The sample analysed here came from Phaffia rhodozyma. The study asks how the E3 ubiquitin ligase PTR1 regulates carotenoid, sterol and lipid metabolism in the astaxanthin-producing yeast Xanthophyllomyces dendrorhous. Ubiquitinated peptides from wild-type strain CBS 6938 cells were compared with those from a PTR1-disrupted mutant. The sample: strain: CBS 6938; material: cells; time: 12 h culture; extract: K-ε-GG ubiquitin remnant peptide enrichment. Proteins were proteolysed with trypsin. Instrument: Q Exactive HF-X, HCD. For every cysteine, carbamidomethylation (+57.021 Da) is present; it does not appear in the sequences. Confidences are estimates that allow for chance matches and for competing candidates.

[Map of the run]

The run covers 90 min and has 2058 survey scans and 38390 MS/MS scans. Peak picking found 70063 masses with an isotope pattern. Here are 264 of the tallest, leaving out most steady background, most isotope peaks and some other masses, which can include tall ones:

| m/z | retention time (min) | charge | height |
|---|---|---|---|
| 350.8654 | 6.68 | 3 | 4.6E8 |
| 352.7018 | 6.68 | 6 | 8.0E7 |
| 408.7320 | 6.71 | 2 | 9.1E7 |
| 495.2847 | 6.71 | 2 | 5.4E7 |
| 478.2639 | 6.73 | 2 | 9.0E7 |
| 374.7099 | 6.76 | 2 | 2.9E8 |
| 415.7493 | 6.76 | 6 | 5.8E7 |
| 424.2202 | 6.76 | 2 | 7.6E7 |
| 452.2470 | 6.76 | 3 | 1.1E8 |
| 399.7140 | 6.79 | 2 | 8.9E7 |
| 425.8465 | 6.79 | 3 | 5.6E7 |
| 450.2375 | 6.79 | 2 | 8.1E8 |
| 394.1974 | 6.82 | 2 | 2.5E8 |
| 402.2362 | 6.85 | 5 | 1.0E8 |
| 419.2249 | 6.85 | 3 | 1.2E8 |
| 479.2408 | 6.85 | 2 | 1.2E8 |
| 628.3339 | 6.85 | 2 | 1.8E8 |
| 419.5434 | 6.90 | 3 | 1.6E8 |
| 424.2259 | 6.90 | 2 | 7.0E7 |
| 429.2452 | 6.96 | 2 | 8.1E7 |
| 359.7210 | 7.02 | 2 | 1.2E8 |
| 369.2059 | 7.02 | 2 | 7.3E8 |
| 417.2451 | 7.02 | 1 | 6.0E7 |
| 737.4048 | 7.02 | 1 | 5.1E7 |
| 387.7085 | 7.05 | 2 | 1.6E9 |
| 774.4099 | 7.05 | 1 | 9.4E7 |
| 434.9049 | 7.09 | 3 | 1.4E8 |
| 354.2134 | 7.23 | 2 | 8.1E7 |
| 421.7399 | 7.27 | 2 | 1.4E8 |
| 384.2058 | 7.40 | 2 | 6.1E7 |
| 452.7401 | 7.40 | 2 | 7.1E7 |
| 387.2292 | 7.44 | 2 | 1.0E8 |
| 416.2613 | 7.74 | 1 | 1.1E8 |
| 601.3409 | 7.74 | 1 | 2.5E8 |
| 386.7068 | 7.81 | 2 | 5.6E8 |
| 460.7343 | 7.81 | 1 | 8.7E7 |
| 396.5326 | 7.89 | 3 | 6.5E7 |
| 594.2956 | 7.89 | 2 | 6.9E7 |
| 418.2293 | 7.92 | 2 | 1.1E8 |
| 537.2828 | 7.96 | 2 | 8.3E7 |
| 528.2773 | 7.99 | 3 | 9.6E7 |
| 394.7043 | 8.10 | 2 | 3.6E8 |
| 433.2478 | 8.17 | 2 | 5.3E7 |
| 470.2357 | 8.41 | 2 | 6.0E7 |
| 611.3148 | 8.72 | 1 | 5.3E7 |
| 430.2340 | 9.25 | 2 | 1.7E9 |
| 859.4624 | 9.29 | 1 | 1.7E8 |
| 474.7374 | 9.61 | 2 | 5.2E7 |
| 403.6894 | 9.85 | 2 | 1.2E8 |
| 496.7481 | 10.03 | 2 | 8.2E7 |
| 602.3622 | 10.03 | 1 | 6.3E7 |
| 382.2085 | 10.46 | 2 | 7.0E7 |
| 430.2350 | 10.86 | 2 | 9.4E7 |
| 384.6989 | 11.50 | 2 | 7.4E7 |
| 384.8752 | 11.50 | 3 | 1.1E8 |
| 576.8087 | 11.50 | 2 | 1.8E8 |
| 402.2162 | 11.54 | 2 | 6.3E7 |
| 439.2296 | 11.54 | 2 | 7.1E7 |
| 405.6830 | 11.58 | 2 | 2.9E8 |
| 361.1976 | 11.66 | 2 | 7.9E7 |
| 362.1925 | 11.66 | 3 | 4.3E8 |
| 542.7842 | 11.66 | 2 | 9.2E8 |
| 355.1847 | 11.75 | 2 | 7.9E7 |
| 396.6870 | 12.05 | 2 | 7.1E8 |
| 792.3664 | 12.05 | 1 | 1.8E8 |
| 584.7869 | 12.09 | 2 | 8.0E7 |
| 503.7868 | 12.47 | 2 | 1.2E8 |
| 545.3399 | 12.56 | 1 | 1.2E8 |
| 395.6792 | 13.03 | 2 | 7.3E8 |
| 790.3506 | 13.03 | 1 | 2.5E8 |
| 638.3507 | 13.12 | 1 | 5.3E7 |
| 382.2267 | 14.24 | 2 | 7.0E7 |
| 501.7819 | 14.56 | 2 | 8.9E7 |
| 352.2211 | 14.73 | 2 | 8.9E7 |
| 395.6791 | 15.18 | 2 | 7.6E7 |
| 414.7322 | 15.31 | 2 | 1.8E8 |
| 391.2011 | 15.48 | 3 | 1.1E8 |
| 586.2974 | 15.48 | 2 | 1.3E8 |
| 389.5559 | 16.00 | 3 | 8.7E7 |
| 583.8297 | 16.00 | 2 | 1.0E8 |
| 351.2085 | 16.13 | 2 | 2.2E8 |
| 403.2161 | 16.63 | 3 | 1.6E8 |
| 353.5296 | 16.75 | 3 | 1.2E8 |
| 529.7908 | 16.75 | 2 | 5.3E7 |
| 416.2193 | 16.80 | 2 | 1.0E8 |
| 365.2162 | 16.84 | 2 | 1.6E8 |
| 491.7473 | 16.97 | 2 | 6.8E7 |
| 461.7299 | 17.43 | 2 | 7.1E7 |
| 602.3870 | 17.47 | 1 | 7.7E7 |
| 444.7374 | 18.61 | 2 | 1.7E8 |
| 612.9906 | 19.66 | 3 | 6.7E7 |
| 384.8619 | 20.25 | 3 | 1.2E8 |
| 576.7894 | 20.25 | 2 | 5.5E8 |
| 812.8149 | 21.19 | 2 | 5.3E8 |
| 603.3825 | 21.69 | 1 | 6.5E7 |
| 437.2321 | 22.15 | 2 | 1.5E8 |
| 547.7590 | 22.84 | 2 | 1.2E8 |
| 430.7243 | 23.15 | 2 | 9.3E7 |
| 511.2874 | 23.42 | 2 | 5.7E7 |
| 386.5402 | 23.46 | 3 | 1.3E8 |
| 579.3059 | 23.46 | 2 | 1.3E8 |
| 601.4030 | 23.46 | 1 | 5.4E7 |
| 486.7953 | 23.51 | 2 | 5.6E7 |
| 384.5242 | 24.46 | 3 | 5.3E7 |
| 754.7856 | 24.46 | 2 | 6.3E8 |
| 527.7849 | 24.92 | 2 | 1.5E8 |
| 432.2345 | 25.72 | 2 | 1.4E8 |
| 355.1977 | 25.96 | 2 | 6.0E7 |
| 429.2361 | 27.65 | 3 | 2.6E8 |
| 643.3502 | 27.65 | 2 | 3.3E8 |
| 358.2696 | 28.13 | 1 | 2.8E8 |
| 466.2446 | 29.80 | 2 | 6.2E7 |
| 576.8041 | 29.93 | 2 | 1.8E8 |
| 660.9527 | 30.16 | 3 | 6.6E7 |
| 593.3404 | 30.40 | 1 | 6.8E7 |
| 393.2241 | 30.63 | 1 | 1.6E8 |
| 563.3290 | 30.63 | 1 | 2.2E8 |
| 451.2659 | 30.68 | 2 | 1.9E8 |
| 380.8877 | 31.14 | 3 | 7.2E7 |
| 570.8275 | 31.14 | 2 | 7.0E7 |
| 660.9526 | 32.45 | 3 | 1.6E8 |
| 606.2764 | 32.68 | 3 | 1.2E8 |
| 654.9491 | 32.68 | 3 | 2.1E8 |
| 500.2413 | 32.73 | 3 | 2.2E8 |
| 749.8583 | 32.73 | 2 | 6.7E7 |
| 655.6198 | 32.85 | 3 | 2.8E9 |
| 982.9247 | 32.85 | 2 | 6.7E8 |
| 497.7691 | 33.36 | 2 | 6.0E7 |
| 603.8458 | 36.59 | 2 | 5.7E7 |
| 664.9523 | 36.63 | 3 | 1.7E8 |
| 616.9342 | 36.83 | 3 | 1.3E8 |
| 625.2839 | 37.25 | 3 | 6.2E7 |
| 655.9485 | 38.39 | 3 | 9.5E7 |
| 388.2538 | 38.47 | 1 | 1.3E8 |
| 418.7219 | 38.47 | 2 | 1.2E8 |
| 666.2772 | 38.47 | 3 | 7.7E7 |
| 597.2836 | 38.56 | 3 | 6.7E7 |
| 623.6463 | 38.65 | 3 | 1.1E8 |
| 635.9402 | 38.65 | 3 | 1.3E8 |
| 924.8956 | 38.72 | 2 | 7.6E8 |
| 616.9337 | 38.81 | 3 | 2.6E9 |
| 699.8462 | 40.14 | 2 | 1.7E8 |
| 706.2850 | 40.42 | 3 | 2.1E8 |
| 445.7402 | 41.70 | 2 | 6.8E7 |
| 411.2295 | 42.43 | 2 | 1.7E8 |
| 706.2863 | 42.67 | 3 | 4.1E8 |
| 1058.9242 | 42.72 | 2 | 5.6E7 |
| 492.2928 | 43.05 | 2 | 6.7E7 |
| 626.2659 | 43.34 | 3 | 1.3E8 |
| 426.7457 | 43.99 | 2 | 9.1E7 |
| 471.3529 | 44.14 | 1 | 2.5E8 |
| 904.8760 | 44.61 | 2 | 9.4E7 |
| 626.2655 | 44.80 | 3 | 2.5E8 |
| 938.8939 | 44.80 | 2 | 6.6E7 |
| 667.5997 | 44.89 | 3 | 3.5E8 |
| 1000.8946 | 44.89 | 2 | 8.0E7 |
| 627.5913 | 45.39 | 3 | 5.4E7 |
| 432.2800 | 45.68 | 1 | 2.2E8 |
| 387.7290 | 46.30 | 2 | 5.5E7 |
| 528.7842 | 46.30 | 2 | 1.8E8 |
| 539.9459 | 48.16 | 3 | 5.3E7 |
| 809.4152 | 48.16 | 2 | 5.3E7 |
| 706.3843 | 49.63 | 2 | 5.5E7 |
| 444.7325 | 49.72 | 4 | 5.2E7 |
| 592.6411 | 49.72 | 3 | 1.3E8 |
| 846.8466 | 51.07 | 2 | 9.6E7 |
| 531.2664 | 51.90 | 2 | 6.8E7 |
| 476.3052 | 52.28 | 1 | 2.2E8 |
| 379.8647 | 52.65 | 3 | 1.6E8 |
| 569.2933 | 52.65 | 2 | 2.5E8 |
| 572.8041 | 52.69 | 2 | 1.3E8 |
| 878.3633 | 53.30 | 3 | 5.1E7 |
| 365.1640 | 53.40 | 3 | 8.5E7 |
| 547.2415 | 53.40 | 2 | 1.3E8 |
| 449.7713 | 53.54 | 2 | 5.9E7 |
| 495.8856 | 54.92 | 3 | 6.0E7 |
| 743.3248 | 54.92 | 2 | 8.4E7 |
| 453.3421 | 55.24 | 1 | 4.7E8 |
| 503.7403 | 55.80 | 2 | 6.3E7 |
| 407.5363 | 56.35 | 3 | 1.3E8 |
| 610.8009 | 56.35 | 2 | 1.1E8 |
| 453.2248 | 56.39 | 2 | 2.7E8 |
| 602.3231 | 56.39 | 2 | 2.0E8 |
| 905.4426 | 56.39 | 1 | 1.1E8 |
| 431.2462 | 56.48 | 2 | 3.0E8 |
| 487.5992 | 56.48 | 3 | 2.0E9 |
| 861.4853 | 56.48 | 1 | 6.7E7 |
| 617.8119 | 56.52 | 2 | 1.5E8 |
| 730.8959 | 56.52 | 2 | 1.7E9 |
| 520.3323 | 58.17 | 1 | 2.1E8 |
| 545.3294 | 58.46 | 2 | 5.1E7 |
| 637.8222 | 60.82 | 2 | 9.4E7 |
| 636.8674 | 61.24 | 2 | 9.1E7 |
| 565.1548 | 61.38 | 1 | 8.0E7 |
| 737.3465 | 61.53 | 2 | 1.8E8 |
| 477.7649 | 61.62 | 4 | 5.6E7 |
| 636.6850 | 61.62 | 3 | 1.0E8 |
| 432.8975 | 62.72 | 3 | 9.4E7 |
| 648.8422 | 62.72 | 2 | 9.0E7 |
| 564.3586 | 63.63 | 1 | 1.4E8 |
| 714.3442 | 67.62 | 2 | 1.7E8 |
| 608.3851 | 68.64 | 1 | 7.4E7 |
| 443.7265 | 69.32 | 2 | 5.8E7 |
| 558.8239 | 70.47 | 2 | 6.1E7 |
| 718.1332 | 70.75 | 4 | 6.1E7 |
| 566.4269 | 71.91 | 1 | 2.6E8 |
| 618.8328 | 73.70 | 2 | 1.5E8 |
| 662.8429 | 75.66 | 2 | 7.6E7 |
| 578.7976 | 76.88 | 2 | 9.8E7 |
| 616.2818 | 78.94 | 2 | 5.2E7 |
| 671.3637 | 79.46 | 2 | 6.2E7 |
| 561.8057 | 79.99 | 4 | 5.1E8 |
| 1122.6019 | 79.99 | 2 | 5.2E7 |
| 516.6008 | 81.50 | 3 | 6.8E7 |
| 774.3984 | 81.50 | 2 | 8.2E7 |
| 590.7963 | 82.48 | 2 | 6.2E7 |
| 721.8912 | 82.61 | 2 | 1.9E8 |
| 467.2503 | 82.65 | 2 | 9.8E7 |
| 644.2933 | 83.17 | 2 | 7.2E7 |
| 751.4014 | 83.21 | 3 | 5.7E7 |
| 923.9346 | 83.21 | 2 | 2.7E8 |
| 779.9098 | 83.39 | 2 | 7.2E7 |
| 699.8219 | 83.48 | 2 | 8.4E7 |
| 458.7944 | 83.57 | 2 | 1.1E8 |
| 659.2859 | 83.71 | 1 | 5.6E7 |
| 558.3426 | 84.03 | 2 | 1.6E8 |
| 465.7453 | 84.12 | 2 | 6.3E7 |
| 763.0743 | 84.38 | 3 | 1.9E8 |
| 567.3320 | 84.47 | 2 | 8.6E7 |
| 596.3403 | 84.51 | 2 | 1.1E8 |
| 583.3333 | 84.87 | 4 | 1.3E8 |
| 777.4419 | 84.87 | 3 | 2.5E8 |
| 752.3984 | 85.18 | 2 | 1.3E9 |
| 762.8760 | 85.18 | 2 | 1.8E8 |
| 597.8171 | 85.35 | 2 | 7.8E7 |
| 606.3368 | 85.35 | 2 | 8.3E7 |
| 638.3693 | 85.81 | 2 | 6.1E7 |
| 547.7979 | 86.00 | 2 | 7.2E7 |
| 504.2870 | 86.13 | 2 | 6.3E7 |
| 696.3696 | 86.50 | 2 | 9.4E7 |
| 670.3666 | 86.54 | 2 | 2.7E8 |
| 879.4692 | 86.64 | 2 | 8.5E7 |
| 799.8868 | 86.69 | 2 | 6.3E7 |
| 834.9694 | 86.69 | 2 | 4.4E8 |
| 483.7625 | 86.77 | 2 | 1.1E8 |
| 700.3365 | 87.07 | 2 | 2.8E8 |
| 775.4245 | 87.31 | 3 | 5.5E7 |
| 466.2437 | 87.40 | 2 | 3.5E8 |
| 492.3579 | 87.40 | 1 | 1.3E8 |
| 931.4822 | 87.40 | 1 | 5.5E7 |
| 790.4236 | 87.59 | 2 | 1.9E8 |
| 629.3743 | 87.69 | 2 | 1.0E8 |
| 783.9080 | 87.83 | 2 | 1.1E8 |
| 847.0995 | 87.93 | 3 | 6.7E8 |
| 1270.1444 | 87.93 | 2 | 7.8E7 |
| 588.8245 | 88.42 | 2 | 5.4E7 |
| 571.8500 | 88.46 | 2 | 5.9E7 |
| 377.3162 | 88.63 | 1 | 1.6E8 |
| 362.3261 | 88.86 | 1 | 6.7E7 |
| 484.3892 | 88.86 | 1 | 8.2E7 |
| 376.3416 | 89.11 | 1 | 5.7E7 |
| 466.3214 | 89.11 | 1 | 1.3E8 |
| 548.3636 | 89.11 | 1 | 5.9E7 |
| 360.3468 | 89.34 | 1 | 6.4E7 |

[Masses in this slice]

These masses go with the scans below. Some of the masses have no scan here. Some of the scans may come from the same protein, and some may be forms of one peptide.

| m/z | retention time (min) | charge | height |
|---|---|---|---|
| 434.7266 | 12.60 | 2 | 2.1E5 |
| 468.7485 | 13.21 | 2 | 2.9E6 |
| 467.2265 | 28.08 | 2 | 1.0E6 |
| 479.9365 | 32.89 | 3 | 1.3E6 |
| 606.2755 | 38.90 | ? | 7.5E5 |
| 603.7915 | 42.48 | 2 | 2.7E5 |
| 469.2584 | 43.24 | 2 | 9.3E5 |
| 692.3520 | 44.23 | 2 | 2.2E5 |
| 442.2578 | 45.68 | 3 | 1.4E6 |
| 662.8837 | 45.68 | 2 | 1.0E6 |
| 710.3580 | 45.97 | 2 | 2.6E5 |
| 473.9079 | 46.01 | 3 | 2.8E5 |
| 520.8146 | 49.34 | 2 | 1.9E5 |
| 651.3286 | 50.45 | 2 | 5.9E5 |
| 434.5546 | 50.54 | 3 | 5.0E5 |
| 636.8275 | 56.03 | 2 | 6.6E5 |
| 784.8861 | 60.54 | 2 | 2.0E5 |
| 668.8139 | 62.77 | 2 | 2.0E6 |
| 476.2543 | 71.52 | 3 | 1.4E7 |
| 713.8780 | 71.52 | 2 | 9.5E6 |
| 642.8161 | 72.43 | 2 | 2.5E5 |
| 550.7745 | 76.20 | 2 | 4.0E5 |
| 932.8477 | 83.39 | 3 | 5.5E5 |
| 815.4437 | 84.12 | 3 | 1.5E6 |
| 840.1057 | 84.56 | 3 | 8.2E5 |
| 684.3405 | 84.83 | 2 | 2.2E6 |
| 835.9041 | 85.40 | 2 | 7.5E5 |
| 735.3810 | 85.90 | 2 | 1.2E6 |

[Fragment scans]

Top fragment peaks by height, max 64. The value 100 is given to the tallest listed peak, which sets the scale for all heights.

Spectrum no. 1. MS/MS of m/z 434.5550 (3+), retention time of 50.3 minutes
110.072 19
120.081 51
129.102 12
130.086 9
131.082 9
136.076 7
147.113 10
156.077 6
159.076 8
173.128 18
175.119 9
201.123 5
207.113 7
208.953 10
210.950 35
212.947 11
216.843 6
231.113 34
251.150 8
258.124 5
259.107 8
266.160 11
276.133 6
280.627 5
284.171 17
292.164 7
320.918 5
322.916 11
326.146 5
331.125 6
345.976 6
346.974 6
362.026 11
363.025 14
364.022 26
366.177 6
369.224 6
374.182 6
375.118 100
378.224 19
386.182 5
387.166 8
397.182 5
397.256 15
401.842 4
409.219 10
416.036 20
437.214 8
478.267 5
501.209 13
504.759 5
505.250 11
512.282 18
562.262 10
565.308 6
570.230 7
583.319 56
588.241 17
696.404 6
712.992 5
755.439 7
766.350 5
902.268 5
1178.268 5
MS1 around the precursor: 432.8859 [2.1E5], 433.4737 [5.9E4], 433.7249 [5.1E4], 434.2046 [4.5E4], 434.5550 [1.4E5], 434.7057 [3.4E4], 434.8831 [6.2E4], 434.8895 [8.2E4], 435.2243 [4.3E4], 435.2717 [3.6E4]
Interpretation: QFQDSIADLHK
Certainty: almost certain
Lower-ranked matches: nothing close
Source protein: Nucleolar protein 56 (A0A0F7SEX7, Phaffia rhodozyma)
Matched peaks:
110.072,imm. H
120.081,imm. F
129.102,y1-18
130.086,y1-17
147.113,y1
258.124,b2-18
259.107,b2-17
266.160,y2-18
276.133,b2
284.171,y2
292.164,y5^2
331.125,internal-QDS
366.177,internal-DLH
386.182,b3-18
387.166,b3-17
397.256,y3
437.214,internal-ADLH
501.209,b4-18
504.759,y9-18^2
505.250,y9-17^2
512.282,y4
565.308,y5-18
583.319,y5
588.241,b5-18
696.404,y6

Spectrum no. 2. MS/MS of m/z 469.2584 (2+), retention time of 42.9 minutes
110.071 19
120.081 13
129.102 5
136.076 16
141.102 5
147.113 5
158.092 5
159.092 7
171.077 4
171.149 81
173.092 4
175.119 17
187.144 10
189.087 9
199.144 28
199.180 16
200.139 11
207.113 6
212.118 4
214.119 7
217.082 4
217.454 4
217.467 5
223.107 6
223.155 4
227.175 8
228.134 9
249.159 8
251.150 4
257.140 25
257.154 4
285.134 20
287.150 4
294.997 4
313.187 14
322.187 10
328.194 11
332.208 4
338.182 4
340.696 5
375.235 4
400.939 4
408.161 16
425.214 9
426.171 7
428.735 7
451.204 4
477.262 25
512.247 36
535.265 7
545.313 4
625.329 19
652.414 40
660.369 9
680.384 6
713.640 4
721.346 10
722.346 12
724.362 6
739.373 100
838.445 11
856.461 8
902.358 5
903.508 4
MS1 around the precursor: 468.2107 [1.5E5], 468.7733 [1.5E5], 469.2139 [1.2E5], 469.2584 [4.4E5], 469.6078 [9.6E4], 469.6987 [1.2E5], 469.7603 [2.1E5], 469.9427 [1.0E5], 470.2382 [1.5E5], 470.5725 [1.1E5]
Interpretation: VVNLSSYR
Certainty: almost certain
Lower-ranked matches: nothing close
Source protein: Nucleolar protein 56 (A0A0F7SEX7, Phaffia rhodozyma)
Matched peaks:
136.076,imm. Y
158.092,y1-17
171.149,a2
175.119,y1
199.144,b2
200.139,internal-NL-28
214.119,internal-VN
228.134,internal-NL
313.187,b3
338.182,y2
425.214,y3
512.247,y4
625.329,y5
722.346,y6-17
739.373,y6
838.445,y7

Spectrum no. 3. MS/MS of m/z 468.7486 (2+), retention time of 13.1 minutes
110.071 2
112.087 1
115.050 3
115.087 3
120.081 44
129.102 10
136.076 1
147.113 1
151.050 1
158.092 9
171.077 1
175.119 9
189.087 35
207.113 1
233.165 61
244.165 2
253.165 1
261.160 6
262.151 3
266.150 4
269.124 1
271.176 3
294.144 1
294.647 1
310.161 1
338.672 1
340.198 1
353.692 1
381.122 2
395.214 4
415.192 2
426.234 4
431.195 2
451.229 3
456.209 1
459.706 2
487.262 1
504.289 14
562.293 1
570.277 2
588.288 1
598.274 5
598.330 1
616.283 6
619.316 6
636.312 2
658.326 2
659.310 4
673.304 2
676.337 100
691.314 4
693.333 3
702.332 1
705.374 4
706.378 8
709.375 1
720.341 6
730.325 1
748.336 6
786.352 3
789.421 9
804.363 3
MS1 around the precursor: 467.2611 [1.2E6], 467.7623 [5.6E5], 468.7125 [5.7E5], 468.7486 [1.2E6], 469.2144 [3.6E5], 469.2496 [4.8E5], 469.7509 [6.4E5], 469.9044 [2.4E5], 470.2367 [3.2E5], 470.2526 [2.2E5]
Interpretation: FIGDK[GG]SR
Certainty: almost certain
Lower-ranked matches: nothing close
Source protein: Nucleolar protein 56 (A0A0F7SEX7, Phaffia rhodozyma)
Matched peaks:
112.087,imm. R-17
120.081,imm. F
158.092,y1-17
175.119,y1
233.165,a2
261.160,b2
262.151,y2
310.161,y4^2
338.672,y5^2
395.214,y6^2
415.192,internal-GDK[GG]
487.262,y3-17
504.289,y3
619.316,y4
658.326,b5-17
659.310,y5-17
676.337,y5
789.421,y6

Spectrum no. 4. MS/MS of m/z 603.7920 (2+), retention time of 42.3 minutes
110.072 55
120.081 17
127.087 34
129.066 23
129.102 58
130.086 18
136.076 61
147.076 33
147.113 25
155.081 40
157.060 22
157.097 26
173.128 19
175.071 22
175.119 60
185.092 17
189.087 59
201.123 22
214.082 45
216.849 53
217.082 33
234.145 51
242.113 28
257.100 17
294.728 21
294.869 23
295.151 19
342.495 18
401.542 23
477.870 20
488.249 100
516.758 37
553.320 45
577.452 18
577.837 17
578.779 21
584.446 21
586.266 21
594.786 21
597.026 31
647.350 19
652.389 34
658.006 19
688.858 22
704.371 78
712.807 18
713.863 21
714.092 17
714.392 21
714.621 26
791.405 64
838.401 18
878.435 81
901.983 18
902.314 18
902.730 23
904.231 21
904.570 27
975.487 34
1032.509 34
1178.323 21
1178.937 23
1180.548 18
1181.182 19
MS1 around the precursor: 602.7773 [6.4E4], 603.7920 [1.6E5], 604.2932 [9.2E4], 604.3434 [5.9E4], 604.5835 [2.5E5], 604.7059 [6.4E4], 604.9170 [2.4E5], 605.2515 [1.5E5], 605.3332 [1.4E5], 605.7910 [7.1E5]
Interpretation: SSGPSSGGWGLSK
Certainty: almost certain
Lower-ranked matches: nothing close
Source protein: Guanine nucleotide exchange factor (A0A0F7SHV9, Phaffia rhodozyma)
Matched peaks:
129.102,y1-18
130.086,y1-17
147.076,a2
147.113,y1
157.060,b2-18
175.071,b2
214.082,b3-18
234.145,y2
242.113,internal-SGP
488.249,y10^2
516.758,y11^2
594.786,parent-18^2
647.350,y6
704.371,y7
791.405,y8
878.435,y9
975.487,y10
1032.509,y11

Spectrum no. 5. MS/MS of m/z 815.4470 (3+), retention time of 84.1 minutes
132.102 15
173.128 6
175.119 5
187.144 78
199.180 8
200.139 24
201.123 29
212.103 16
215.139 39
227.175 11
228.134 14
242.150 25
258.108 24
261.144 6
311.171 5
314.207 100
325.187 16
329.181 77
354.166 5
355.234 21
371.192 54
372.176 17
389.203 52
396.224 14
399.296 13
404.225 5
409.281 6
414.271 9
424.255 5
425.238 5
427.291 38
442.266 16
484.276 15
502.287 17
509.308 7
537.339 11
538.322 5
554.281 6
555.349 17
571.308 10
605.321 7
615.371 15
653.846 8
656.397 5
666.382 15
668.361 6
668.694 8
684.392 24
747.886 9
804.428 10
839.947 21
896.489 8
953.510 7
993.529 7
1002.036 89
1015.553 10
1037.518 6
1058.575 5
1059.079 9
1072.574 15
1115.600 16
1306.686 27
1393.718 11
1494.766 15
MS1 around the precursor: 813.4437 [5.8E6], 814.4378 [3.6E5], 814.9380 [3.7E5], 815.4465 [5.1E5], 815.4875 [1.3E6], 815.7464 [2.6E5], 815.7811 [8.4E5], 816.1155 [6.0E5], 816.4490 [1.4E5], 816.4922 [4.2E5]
Interpretation: TINLPNIAITSPHGPSNSIIAASR
Certainty: almost certain
Lower-ranked matches: nothing close
Source protein: Guanine nucleotide exchange factor (A0A0F7SHV9, Phaffia rhodozyma)
Matched peaks:
173.128,internal-SI-28
175.119,y1
187.144,a2
199.180,internal-II-28
200.139,internal-IN-28
201.123,internal-SI
212.103,internal-PN
215.139,b2
227.175,internal-II
228.134,internal-IN
311.171,b3-18
314.207,internal-SII
325.187,internal-NLP
329.181,b3
396.224,internal-PNIA
404.225,y4
414.271,a4
424.255,b4-18
425.238,b4-17
442.266,b4
509.308,internal-PNIAI
605.321,y12^2
653.846,y13^2
747.886,y15^2
804.428,y16^2
839.947,y17^2
896.489,y18^2
953.510,y19^2
993.529,y20-17^2
1002.036,y20^2
1015.553,y10
1058.575,y21^2
1059.079,y21^2 M+1
1072.574,y11
1115.600,y22^2
1306.686,y13
1393.718,y14
1494.766,y15

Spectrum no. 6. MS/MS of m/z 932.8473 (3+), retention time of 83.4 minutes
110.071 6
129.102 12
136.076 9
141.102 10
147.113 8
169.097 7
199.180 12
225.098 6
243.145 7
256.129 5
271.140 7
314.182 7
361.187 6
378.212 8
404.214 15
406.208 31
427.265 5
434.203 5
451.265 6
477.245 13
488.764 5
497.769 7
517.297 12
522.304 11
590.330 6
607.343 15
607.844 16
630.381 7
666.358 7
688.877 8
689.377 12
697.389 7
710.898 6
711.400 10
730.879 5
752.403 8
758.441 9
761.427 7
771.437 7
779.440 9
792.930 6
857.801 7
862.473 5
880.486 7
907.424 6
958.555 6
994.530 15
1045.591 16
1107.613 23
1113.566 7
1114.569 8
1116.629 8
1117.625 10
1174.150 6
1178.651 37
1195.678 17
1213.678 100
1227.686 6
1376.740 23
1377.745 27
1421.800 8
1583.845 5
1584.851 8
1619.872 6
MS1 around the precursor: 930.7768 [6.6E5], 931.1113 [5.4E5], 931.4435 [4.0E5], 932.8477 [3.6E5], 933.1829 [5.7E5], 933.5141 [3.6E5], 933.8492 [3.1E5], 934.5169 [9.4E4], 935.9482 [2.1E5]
Interpretation: LISHAGSLTNLAK[GG]YPASTVQILGAEK
Certainty: almost certain
Lower-ranked matches: nothing close
Source protein: Nucleolar protein 56 (A0A0F7SEX7, Phaffia rhodozyma)
Matched peaks:
110.071,imm. H
129.102,y1-18
136.076,imm. Y
141.102,internal-PA-28
147.113,y1
169.097,internal-PA
199.180,a2
225.098,internal-SH
256.129,internal-PAS
314.182,internal-AK[GG]
378.212,internal-K[GG]Y-28
404.214,y4
406.208,internal-K[GG]Y
427.265,internal-LAK[GG]
451.265,b4
477.245,internal-AK[GG]Y
488.764,b10-18^2
497.769,b10^2
517.297,y5
522.304,b5
590.330,internal-LAK[GG]Y
607.343,y12^2
607.844,y12^2 M+1
630.381,y6
666.358,b7
688.877,y13^2
689.377,y13^2 M+1
710.898,b13^2
711.400,b13^2 M+1
758.441,y7
761.427,b8-18
779.440,b8
862.473,b9-18
880.486,b9
958.555,y9
994.530,b10
1045.591,y10
1107.613,b11
1116.629,y11
1117.625,y11 M+1
1178.651,b12
1213.678,y12
1376.740,y13
1377.745,y13 M+1
1583.845,b14
1584.851,b14 M+1

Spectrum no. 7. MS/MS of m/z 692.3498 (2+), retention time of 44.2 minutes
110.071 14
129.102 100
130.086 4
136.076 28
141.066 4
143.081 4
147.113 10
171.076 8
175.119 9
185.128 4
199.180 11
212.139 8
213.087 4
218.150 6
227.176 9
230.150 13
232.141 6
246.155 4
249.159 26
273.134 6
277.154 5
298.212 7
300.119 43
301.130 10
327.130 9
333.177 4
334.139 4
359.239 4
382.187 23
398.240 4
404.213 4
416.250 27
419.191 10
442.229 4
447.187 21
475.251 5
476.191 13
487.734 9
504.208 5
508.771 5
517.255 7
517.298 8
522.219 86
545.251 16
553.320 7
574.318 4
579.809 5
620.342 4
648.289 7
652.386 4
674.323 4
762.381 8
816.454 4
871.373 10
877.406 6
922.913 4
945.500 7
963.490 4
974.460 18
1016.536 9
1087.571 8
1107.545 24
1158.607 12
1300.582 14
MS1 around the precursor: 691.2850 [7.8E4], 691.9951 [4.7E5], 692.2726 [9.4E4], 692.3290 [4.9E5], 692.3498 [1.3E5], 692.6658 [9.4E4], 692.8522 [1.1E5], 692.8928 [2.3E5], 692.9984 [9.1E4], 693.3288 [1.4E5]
Interpretation: LYGSTNQMQTIK
Certainty: highly likely
Lower-ranked matches: nothing close
Source protein: Ribosomal protein S5 (A0A0F7SIV2, Phaffia rhodozyma)
Matched peaks:
129.102,y1-18
130.086,y1-17
136.076,imm. Y
147.113,y1
249.159,a2
277.154,b2
517.255,y9-17^2
620.342,y5
963.490,y8
1107.545,y10

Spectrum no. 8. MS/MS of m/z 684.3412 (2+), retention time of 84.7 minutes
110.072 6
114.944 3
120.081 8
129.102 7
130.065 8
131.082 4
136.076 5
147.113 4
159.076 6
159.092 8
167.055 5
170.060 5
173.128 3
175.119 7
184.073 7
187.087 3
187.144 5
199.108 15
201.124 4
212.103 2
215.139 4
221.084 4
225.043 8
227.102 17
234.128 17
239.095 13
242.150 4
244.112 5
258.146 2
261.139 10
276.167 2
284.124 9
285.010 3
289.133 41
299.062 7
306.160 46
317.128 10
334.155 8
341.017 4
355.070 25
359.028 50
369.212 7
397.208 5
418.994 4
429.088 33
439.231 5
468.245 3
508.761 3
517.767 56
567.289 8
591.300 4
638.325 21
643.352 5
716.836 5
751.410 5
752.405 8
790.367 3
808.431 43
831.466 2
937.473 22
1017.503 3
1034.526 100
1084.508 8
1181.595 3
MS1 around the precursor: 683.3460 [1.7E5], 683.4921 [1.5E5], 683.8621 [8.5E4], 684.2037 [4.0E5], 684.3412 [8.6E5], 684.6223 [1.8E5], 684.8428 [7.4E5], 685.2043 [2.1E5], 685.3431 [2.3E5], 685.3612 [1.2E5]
Interpretation: no peptide assigned

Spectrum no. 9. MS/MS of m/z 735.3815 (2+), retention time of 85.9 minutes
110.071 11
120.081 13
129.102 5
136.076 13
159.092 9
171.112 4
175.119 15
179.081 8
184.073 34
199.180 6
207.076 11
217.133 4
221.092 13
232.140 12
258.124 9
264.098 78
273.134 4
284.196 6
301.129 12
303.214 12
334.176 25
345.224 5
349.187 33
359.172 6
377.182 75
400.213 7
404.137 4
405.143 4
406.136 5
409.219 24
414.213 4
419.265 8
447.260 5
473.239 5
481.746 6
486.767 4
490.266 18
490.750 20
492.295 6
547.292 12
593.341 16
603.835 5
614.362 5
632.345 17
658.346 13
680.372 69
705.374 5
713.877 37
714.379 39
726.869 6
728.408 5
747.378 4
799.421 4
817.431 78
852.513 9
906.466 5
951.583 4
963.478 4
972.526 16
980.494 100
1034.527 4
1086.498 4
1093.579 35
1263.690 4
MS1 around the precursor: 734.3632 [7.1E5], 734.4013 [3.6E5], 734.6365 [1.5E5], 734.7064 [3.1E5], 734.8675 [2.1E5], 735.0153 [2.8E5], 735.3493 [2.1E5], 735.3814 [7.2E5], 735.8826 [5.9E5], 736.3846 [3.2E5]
Interpretation: [Carbamyl]-YGLIYHSTFIGR
Certainty: highly likely
Lower-ranked matches: nothing close
Source protein: Nucleolar protein 56 (A0A0F7SEX7, Phaffia rhodozyma)
Matched peaks:
110.071,imm. H
120.081,imm. F
136.076,imm. Y
171.112,internal-GL
175.119,y1
179.081,a1
207.076,b1
232.140,y2
264.098,b2
273.134,internal-YH-28
284.196,internal-GLI
301.129,internal-YH
345.224,y3
349.187,a3
359.172,b3-18
377.182,b3
400.213,y7-18^2
409.219,y7^2
414.213,internal-IYH
447.260,internal-GLIY
481.746,y8-18^2
490.266,b4
490.750,y8^2
492.295,y4
547.292,y9^2
593.341,y5
603.835,y10^2
632.345,y11^2
680.372,y6
726.869,parent-17^2
799.421,y7-18
817.431,y7
980.494,y8
1093.579,y9
1263.690,y11

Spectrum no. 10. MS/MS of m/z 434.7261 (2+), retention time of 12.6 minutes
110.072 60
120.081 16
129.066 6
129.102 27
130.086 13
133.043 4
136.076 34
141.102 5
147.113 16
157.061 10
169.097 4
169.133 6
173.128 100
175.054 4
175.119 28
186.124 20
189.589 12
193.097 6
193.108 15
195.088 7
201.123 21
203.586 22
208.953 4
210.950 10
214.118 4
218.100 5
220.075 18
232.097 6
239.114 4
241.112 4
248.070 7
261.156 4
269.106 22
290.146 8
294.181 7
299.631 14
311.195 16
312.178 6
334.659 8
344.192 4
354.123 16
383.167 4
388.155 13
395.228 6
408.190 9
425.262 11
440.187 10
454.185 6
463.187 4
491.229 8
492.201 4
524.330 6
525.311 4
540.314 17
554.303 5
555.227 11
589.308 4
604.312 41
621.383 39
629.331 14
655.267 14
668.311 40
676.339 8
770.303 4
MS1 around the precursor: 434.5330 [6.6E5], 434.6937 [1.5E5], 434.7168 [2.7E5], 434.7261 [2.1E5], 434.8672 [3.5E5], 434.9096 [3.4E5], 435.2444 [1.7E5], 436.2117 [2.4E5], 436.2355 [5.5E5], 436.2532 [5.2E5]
Interpretation: CSPVLHR
Certainty: almost certain
Lower-ranked matches: nothing close
Source protein: Ribosomal protein S5 (A0A0F7SIV2, Phaffia rhodozyma)
Matched peaks:
110.072,imm. H
133.043,a1
175.119,y1
220.075,a2
248.070,b2
311.195,y5^2
312.178,y2
425.262,y3
524.330,y4
621.383,y5
Probable second peptide in the scan: HMHGYSGHTFK, 3+, precursor 434.53. Ions: y1 147.113, b2 269.106, y2 294.181, y3 395.228, b4 463.187, y5 589.308, y6 676.339, b7 770.303

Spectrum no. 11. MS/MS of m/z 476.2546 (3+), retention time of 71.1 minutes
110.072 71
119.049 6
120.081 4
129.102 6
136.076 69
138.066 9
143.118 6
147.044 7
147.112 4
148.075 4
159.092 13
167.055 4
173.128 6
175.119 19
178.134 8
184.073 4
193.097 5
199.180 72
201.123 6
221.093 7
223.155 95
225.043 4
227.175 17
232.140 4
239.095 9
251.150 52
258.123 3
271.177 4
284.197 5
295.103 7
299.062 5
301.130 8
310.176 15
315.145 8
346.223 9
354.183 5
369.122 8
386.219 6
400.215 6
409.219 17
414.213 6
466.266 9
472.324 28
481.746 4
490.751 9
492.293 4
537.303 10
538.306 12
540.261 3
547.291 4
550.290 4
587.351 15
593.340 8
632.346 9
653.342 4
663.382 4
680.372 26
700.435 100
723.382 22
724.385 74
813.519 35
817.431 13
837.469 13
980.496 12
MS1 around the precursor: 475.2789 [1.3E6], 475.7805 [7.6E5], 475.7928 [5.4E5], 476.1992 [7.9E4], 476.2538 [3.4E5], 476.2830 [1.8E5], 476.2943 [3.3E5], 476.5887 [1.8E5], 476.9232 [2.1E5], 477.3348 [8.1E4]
Relative to scan 9, this peptide measures about 43.01 Da lighter. The peaks in common include scan 9's y5, y6, y7, y7^2, y8, y8^2, y9^2 and y11^2. Shifted by that mass: scan 9's b2 to 221.093.
Interpretation: YGLIYHSTFIGR
Certainty: almost certain
Lower-ranked matches: nothing close
Source protein: Nucleolar protein 56 (A0A0F7SEX7, Phaffia rhodozyma)
Matched peaks:
110.072,imm. H
120.081,imm. F
136.076,imm. Y
175.119,y1
193.097,a2
221.093,b2
232.140,y2
284.197,internal-GLI
400.215,y7-18^2
409.219,y7^2
414.213,internal-IYH
481.746,y8-18^2
490.751,y8^2
492.293,y4
547.291,y9^2
593.340,y5
632.346,y11^2
680.372,y6
817.431,y7
980.496,y8
Probable second peptide in the scan: HILDALLR, 2+, precursor 475.79. Ions: b2 251.150, y4 472.324, y5 587.351, b6 663.382, y6 700.435, y7 813.519

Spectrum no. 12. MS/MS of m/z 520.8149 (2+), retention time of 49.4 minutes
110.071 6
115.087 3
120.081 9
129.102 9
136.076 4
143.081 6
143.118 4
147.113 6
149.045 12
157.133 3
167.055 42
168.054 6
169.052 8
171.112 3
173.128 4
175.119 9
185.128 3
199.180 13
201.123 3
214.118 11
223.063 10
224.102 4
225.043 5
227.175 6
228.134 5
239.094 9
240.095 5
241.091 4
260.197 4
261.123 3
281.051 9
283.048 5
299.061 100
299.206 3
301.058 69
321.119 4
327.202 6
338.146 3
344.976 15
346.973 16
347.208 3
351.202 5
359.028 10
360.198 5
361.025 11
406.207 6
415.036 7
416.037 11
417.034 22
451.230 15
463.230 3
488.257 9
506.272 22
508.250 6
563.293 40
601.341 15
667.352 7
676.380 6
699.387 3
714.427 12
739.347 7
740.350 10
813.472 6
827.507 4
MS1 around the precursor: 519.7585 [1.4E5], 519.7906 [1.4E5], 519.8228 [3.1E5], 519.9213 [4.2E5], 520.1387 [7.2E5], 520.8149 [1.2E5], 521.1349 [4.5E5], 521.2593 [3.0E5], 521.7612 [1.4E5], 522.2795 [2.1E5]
Interpretation: AAALLLQGGAR
Certainty: highly likely
Lower-ranked matches: nothing close
Source protein: Ribosomal protein S5 (A0A0F7SIV2, Phaffia rhodozyma)
Matched peaks:
115.087,a2
143.081,b2
175.119,y1
214.118,b3
299.206,a4
327.202,b4
360.198,y4
488.257,y5
601.341,y6
714.427,y7
827.507,y8

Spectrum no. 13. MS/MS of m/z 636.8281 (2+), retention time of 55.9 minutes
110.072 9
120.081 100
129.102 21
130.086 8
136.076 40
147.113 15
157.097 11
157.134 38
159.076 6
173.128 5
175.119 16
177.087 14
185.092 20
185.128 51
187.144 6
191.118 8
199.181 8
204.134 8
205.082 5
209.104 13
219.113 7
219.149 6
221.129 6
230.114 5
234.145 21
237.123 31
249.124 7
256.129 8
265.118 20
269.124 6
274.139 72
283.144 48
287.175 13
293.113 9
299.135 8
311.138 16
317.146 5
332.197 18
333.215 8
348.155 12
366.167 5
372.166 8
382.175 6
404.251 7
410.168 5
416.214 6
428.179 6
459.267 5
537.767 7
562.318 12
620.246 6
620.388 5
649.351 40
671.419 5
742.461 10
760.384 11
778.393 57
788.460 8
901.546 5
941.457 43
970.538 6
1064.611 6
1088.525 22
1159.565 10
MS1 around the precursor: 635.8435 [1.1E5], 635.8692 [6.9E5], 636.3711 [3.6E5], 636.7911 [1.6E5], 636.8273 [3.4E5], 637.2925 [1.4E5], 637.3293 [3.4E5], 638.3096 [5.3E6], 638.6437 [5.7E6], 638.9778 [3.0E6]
Interpretation: LAFYESGTAVSK
Certainty: almost certain
Lower-ranked matches: nothing close
Source protein: Nucleolar protein 56 (A0A0F7SEX7, Phaffia rhodozyma)
Matched peaks:
120.081,imm. F
129.102,y1-18
130.086,y1-17
136.076,imm. Y
147.113,y1
157.134,a2
159.076,internal-GT
185.128,b2
191.118,internal-AF-28
219.113,internal-AF
230.114,internal-GTA
234.145,y2
265.118,internal-YE-28
283.144,internal-FY-28
293.113,internal-YE
311.138,internal-FY
317.146,internal-SGTA
332.197,b3
333.215,y3
382.175,internal-AFY
404.251,y4
562.318,y6
649.351,y7
760.384,y8-18
778.393,y8
941.457,y9
1088.525,y10
1159.565,y11

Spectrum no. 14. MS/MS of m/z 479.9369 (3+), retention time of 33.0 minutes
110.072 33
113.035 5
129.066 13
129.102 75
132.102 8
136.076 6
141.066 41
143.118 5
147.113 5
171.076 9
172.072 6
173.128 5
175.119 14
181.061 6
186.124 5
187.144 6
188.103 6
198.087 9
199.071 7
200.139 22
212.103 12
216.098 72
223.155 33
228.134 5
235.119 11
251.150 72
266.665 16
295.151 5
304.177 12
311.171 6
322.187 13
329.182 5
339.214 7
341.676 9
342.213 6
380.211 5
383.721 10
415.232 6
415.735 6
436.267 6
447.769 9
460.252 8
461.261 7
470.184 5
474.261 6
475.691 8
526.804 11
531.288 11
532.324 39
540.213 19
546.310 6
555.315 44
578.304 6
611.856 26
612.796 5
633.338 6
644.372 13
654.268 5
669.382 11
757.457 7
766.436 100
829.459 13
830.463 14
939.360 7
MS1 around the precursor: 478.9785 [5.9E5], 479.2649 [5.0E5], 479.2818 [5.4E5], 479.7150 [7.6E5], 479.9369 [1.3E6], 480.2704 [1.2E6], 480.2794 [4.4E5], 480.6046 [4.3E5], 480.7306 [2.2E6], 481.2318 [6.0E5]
Interpretation: TNLGSAKPHPIFR
Certainty: almost certain
Lower-ranked matches: nothing close
Source protein: Guanine nucleotide exchange factor (A0A0F7SHV9, Phaffia rhodozyma)
Matched peaks:
110.072,imm. H
175.119,y1
188.103,a2
198.087,b2-18
199.071,b2-17
200.139,internal-AK
216.098,b2
228.134,internal-NL
235.119,internal-PH
266.665,y4^2
304.177,y2-18
311.171,b3-18
322.187,y2
329.182,b3
383.721,y6^2
447.769,y7^2
474.261,parent-17^3
526.804,y9^2
532.324,y4
546.310,y10-18^2
555.315,y10^2
611.856,y11^2
669.382,y5
766.436,y6

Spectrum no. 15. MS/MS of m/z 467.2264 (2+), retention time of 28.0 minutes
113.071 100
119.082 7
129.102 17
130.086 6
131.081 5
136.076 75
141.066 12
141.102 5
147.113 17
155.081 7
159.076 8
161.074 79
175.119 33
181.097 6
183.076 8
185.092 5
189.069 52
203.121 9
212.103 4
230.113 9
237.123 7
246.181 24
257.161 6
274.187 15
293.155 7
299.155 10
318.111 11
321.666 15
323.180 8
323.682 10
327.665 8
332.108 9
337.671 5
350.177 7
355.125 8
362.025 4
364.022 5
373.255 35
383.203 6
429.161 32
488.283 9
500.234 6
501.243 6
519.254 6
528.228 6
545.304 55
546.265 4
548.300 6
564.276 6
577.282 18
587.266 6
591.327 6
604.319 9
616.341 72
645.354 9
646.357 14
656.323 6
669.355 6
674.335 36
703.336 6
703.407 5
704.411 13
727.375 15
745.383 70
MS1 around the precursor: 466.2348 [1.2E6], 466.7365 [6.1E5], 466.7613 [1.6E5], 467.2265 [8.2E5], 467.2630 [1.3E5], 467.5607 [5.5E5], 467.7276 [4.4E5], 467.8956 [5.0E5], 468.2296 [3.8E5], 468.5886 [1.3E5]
Interpretation: GMEAGDVVR
Certainty: almost certain
Lower-ranked matches: nothing close
Source protein: Nucleolar protein 56 (A0A0F7SEX7, Phaffia rhodozyma)
Matched peaks:
161.074,a2
175.119,y1
189.069,b2
257.161,y2-17
274.187,y2
318.111,b3
373.255,y3
488.283,y4
545.304,y5
616.341,y6
727.375,y7-18
745.383,y7

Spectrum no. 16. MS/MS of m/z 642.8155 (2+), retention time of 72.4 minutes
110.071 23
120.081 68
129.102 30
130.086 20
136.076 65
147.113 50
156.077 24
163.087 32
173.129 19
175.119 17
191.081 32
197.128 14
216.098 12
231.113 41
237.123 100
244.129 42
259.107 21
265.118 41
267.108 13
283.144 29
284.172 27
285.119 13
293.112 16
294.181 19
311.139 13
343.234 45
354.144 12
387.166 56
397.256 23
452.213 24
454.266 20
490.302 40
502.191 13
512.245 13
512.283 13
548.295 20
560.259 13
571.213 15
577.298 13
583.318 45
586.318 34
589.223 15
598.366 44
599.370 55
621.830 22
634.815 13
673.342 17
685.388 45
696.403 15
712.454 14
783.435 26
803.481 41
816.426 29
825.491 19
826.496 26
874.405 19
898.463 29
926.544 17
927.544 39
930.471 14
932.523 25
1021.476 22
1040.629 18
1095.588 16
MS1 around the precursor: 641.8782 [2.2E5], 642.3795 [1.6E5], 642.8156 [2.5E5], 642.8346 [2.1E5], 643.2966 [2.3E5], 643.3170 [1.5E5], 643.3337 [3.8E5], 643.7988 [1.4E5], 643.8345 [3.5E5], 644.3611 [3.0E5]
Relative to scan 1, the neutral mass is about 17.03 Da lighter. Shared peaks include scan 1's y1, y2, y3, y4, y5 and y6. Moved by the same mass: scan 1's b2 to 259.107.
Interpretation: [Gln->pyro-Glu]-QFQDSIADLHK
Certainty: almost certain
Lower-ranked matches: nothing close
Source protein: Nucleolar protein 56 (A0A0F7SEX7, Phaffia rhodozyma)
Matched peaks:
110.071,imm. H
120.081,imm. F
129.102,y1-18
130.086,y1-17
147.113,y1
231.113,a2
259.107,b2
284.172,y2
387.166,b3
397.256,y3
502.191,b4
512.283,y4
571.213,b5-18
583.318,y5
589.223,b5
696.403,y6
783.435,y7
898.463,y8
Probable second peptide in the scan: SGVLTNLPVVQR, 2+, precursor 641.88. Ions: y1 175.119, b3 244.129, y5 598.366, b7 685.388, y7 825.491, y8 926.544

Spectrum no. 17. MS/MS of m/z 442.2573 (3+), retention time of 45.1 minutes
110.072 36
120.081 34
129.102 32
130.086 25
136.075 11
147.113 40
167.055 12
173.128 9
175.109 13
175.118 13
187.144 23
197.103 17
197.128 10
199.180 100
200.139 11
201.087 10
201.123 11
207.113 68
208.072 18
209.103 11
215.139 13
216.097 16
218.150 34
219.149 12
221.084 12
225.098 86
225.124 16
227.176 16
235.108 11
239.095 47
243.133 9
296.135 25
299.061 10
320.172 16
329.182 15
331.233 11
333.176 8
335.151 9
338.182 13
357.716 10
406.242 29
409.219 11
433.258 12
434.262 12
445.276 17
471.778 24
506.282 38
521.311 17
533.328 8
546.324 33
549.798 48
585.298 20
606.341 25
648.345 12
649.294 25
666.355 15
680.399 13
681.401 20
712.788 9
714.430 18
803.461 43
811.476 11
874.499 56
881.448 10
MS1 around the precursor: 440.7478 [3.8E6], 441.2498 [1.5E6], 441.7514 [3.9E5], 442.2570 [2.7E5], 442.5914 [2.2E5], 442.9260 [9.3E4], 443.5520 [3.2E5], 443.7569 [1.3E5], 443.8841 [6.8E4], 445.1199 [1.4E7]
Interpretation: LISHAGSLTNLAK
Certainty: almost certain
Lower-ranked matches: nothing close
Source protein: Nucleolar protein 56 (A0A0F7SEX7, Phaffia rhodozyma)
Matched peaks:
110.072,imm. H
129.102,y1-18
130.086,y1-17
147.113,y1
187.144,internal-LT-28
197.103,internal-SH-28
197.128,internal-LT-18
199.180,a2
200.139,y2-18
201.123,y2-17
209.103,internal-HA
215.139,internal-LT
216.097,internal-TN
218.150,y2
225.098,internal-SH
227.176,b2
296.135,internal-SHA
320.172,internal-ISH-18
329.182,internal-LTN
331.233,y3
338.182,internal-ISH
409.219,internal-ISHA
433.258,b4-18
445.276,y4
506.282,y10^2
546.324,y5
549.798,y11^2
606.341,y12^2
648.345,b7-18
666.355,b7
803.461,y8
874.499,y9

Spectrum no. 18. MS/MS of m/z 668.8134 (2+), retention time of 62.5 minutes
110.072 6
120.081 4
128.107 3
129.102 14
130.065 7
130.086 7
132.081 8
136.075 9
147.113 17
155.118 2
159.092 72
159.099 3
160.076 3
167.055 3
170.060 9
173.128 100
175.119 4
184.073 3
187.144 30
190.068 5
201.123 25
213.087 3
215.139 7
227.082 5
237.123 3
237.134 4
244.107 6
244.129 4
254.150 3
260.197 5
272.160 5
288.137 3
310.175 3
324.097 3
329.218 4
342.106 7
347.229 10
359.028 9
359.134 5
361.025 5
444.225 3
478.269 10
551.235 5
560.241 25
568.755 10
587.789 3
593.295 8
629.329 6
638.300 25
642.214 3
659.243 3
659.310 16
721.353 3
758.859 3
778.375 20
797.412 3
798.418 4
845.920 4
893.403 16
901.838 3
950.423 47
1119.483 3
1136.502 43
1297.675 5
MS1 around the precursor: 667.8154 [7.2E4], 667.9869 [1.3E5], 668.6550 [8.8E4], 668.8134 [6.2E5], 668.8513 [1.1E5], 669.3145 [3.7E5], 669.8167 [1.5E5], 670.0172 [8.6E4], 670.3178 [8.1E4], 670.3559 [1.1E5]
Interpretation: TVWGDGQDMSIK
Certainty: almost certain
Lower-ranked matches: nothing close
Source protein: Ribosomal protein S5 (A0A0F7SIV2, Phaffia rhodozyma)
Matched peaks:
129.102,y1-18
130.086,y1-17
147.113,y1
159.092,imm. W
173.128,a2
201.123,b2
244.107,internal-WG
260.197,y2
329.218,y3-18
347.229,y3
359.134,internal-WGD
444.225,b4
478.269,y4
560.241,y10-17^2
568.755,y10^2
593.295,y5
721.353,y6
778.375,y7
893.403,y8
950.423,y9
1119.483,y10-17
1136.502,y10

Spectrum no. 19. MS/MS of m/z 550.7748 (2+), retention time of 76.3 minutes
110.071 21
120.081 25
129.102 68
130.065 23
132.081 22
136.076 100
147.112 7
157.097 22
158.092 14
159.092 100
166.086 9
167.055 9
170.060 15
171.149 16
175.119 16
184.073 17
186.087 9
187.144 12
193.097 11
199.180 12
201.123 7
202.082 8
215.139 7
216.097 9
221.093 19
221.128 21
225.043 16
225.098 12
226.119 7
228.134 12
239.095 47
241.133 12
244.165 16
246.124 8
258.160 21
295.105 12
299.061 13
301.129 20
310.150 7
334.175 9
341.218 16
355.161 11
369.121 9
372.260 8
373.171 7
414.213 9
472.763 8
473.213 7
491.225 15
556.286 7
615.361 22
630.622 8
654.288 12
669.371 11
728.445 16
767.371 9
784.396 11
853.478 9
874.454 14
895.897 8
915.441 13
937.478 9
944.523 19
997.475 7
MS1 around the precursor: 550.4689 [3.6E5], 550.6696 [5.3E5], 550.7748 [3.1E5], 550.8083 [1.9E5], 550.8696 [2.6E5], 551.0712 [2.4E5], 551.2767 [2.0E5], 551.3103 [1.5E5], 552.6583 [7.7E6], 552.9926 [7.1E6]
Relative to scan 11, this peptide measures about 326.21 Da lighter. The peaks in common include scan 11's b2. Shifted by that mass: that scan's y4 to 166.086 (y1 here), y7 to 491.225 (y4 here), y8 to 654.288 (y5 here).
Interpretation: YGLIYHSTF
Certainty: highly likely
Lower-ranked matches: nothing close
Source protein: Nucleolar protein 56 (A0A0F7SEX7, Phaffia rhodozyma)
Matched peaks:
110.071,imm. H
120.081,imm. F
136.076,imm. Y
166.086,y1
193.097,a2
221.093,b2
334.175,b3
414.213,internal-IYH
473.213,y4-18
491.225,y4
654.288,y5
767.371,y6
937.478,y8

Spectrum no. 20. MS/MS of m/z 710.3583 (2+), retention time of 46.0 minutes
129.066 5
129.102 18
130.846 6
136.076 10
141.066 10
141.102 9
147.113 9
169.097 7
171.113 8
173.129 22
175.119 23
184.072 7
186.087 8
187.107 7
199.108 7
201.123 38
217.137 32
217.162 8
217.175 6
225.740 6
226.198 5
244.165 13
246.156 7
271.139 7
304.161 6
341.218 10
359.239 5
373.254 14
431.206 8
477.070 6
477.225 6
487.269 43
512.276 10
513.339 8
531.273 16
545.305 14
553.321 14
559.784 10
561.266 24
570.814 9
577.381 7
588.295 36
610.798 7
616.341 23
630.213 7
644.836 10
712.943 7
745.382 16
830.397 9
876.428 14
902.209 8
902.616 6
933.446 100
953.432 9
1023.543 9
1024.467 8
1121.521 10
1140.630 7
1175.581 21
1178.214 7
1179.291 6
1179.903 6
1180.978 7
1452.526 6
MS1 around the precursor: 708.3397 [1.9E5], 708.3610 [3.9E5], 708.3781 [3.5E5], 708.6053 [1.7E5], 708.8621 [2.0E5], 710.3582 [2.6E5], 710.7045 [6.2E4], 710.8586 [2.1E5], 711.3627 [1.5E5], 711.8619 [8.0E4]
Relative to scan 15, this peptide measures about 486.26 Da heavier. Recurring here: scan 15's y1, y3, y5, y6 and y7.
Interpretation: MLK[GG]GMEAGDVVR
Certainty: almost certain
Lower-ranked matches: nothing close
Source protein: Nucleolar protein 56 (A0A0F7SEX7, Phaffia rhodozyma)
Matched peaks:
129.066,internal-AG
175.119,y1
217.137,a2
373.254,y3
431.206,internal-K[GG]GM
487.269,b3
545.305,y5
588.295,y10^2
616.341,y6
644.836,y11^2
745.382,y7
876.428,y8
933.446,y9
1175.581,y10

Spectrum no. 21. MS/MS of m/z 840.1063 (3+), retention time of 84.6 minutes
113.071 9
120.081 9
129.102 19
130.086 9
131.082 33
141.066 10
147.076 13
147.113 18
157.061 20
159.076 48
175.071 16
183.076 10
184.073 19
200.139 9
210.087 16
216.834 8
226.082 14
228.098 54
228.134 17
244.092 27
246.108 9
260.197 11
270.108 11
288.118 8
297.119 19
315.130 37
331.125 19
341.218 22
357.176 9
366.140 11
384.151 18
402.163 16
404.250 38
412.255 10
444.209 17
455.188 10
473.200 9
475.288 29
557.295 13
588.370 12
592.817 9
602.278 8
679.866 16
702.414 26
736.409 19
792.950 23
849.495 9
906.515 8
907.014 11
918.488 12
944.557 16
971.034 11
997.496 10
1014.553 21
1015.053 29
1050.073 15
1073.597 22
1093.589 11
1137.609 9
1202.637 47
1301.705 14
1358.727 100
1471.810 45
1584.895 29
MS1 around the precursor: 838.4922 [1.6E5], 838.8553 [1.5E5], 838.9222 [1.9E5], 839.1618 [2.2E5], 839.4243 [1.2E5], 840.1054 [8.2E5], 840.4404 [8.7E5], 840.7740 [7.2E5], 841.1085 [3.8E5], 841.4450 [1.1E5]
Interpretation: ASSSSASENILLGVEEK[GG]NLAGSIK
Certainty: almost certain
Lower-ranked matches: nothing close
Source protein: Nucleolar protein 56 (A0A0F7SEX7, Phaffia rhodozyma)
Matched peaks:
129.102,y1-18
130.086,y1-17
131.082,a2
141.066,b2-18
147.076,internal-SS-28
147.113,y1
157.061,internal-SS-18
159.076,b2
175.071,internal-SS
200.139,internal-NI-28
226.082,internal-EN-18
228.098,b3-18
228.134,internal-NI
244.092,internal-EN
246.108,b3
260.197,y2
270.108,internal-ASE-18
288.118,internal-ASE
315.130,b4-18
331.125,internal-SEN
341.218,internal-NIL
357.176,internal-ENI
402.163,b5-18
404.250,y4
444.209,internal-SENI
473.200,b6-18
475.288,y5
588.370,y6
592.817,y10-18^2
679.866,y12^2
702.414,y7
736.409,y13^2
792.950,y14^2
849.495,y15^2
906.515,y16^2
907.014,y16^2 M+1
944.557,y8
971.034,y17^2
1014.553,y18^2
1015.053,y18^2 M+1
1050.073,y19^2
1073.597,y9
1093.589,y20^2
1202.637,y10
1301.705,y11
1358.727,y12
1471.810,y13
1584.895,y14

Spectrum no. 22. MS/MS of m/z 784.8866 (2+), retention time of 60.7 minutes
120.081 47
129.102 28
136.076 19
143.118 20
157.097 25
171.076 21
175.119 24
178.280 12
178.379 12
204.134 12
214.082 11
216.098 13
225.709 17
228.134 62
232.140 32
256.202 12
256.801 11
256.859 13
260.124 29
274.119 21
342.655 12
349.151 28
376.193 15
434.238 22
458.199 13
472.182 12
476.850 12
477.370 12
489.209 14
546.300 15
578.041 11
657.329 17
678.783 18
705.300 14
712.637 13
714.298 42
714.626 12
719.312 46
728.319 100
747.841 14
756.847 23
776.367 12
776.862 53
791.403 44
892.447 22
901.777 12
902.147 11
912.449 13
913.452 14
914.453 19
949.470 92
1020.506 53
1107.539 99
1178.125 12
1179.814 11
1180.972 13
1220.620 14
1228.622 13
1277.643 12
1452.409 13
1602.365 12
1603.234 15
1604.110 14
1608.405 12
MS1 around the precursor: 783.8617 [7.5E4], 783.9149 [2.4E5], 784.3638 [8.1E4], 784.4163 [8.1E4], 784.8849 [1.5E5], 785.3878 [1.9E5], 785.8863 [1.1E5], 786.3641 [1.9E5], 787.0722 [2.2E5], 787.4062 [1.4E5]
Interpretation: GSFGLSAGTGSTGLGGSR
Certainty: almost certain
Lower-ranked matches: nothing close
Source protein: Uncharacterized protein (A0A0F7SHG4, Phaffia rhodozyma)
Matched peaks:
120.081,imm. F
175.119,y1
216.098,internal-SAG
228.134,internal-GLG
274.119,b3-18
349.151,b4
376.193,y4
546.300,y6
776.367,parent-17^2
791.403,y9
892.447,y10
949.470,y11
1020.506,y12
1107.539,y13
1220.620,y14
1277.643,y15

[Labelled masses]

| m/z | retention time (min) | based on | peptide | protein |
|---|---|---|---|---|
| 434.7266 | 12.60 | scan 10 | CSPVLHR | Ribosomal protein S5 (A0A0F7SIV2) |
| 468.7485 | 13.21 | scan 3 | FIGDK[GG]SR | Nucleolar protein 56 (A0A0F7SEX7) |
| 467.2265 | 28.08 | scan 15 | GMEAGDVVR | Nucleolar protein 56 (A0A0F7SEX7) |
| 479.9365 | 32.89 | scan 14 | TNLGSAKPHPIFR | Guanine nucleotide exchange factor (A0A0F7SHV9) |
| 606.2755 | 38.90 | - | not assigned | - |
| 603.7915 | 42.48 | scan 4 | SSGPSSGGWGLSK | Guanine nucleotide exchange factor (A0A0F7SHV9) |
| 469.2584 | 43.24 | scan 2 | VVNLSSYR | Nucleolar protein 56 (A0A0F7SEX7) |
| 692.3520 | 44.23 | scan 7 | LYGSTNQMQTIK | Ribosomal protein S5 (A0A0F7SIV2) |
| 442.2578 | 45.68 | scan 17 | LISHAGSLTNLAK | Nucleolar protein 56 (A0A0F7SEX7) |
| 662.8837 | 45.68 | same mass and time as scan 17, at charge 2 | LISHAGSLTNLAK | Nucleolar protein 56 (A0A0F7SEX7) |
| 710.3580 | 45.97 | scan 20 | MLK[GG]GMEAGDVVR | Nucleolar protein 56 (A0A0F7SEX7) |
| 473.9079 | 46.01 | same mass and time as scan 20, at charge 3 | MLK[GG]GMEAGDVVR | Nucleolar protein 56 (A0A0F7SEX7) |
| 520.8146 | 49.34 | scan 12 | AAALLLQGGAR | Ribosomal protein S5 (A0A0F7SIV2) |
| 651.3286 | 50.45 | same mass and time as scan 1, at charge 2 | QFQDSIADLHK | Nucleolar protein 56 (A0A0F7SEX7) |
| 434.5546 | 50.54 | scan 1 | QFQDSIADLHK | Nucleolar protein 56 (A0A0F7SEX7) |
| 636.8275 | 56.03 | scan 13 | LAFYESGTAVSK | Nucleolar protein 56 (A0A0F7SEX7) |
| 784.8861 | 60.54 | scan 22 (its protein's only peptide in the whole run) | GSFGLSAGTGSTGLGGSR | Uncharacterized protein (A0A0F7SHG4) (rests on one peptide) |
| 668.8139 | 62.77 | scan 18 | TVWGDGQDMSIK | Ribosomal protein S5 (A0A0F7SIV2) |
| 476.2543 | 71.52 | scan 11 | YGLIYHSTFIGR | Nucleolar protein 56 (A0A0F7SEX7) |
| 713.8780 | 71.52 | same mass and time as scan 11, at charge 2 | YGLIYHSTFIGR | Nucleolar protein 56 (A0A0F7SEX7) |
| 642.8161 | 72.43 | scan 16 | [Gln->pyro-Glu]-QFQDSIADLHK | Nucleolar protein 56 (A0A0F7SEX7) |
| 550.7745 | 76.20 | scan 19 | YGLIYHSTF | Nucleolar protein 56 (A0A0F7SEX7) |
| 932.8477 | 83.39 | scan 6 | LISHAGSLTNLAK[GG]YPASTVQILGAEK | Nucleolar protein 56 (A0A0F7SEX7) |
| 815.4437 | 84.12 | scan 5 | TINLPNIAITSPHGPSNSIIAASR | Guanine nucleotide exchange factor (A0A0F7SHV9) |
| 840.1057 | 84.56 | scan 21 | ASSSSASENILLGVEEK[GG]NLAGSIK | Nucleolar protein 56 (A0A0F7SEX7) |
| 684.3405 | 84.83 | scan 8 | not assigned | - |
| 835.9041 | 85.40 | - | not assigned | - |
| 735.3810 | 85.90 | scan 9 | [Carbamyl]-YGLIYHSTFIGR | Nucleolar protein 56 (A0A0F7SEX7) |

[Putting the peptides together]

- Scans 1, 2, 3, 6, 9, 11, 13, 15, 16, 17, 19, 20 and 21: 11 peptides of Nucleolar protein 56 (A0A0F7SEX7, Phaffia rhodozyma). These scans cover residues 32-42, 92-115, 142-153, 226-232, 282-289, 319-344, 359-370 and 416-427 of its 524 residues.
- Scans 4, 5 and 14: 3 peptides of Guanine nucleotide exchange factor (A0A0F7SHV9, Phaffia rhodozyma). These scans cover residues 121-144, 330-342 and 577-589 of its 949 residues.
- Scans 7, 10, 12 and 18: 4 peptides of Ribosomal protein S5 (A0A0F7SIV2, Phaffia rhodozyma). These scans cover residues 199-210, 229-235 and 249-271 of its 316 residues.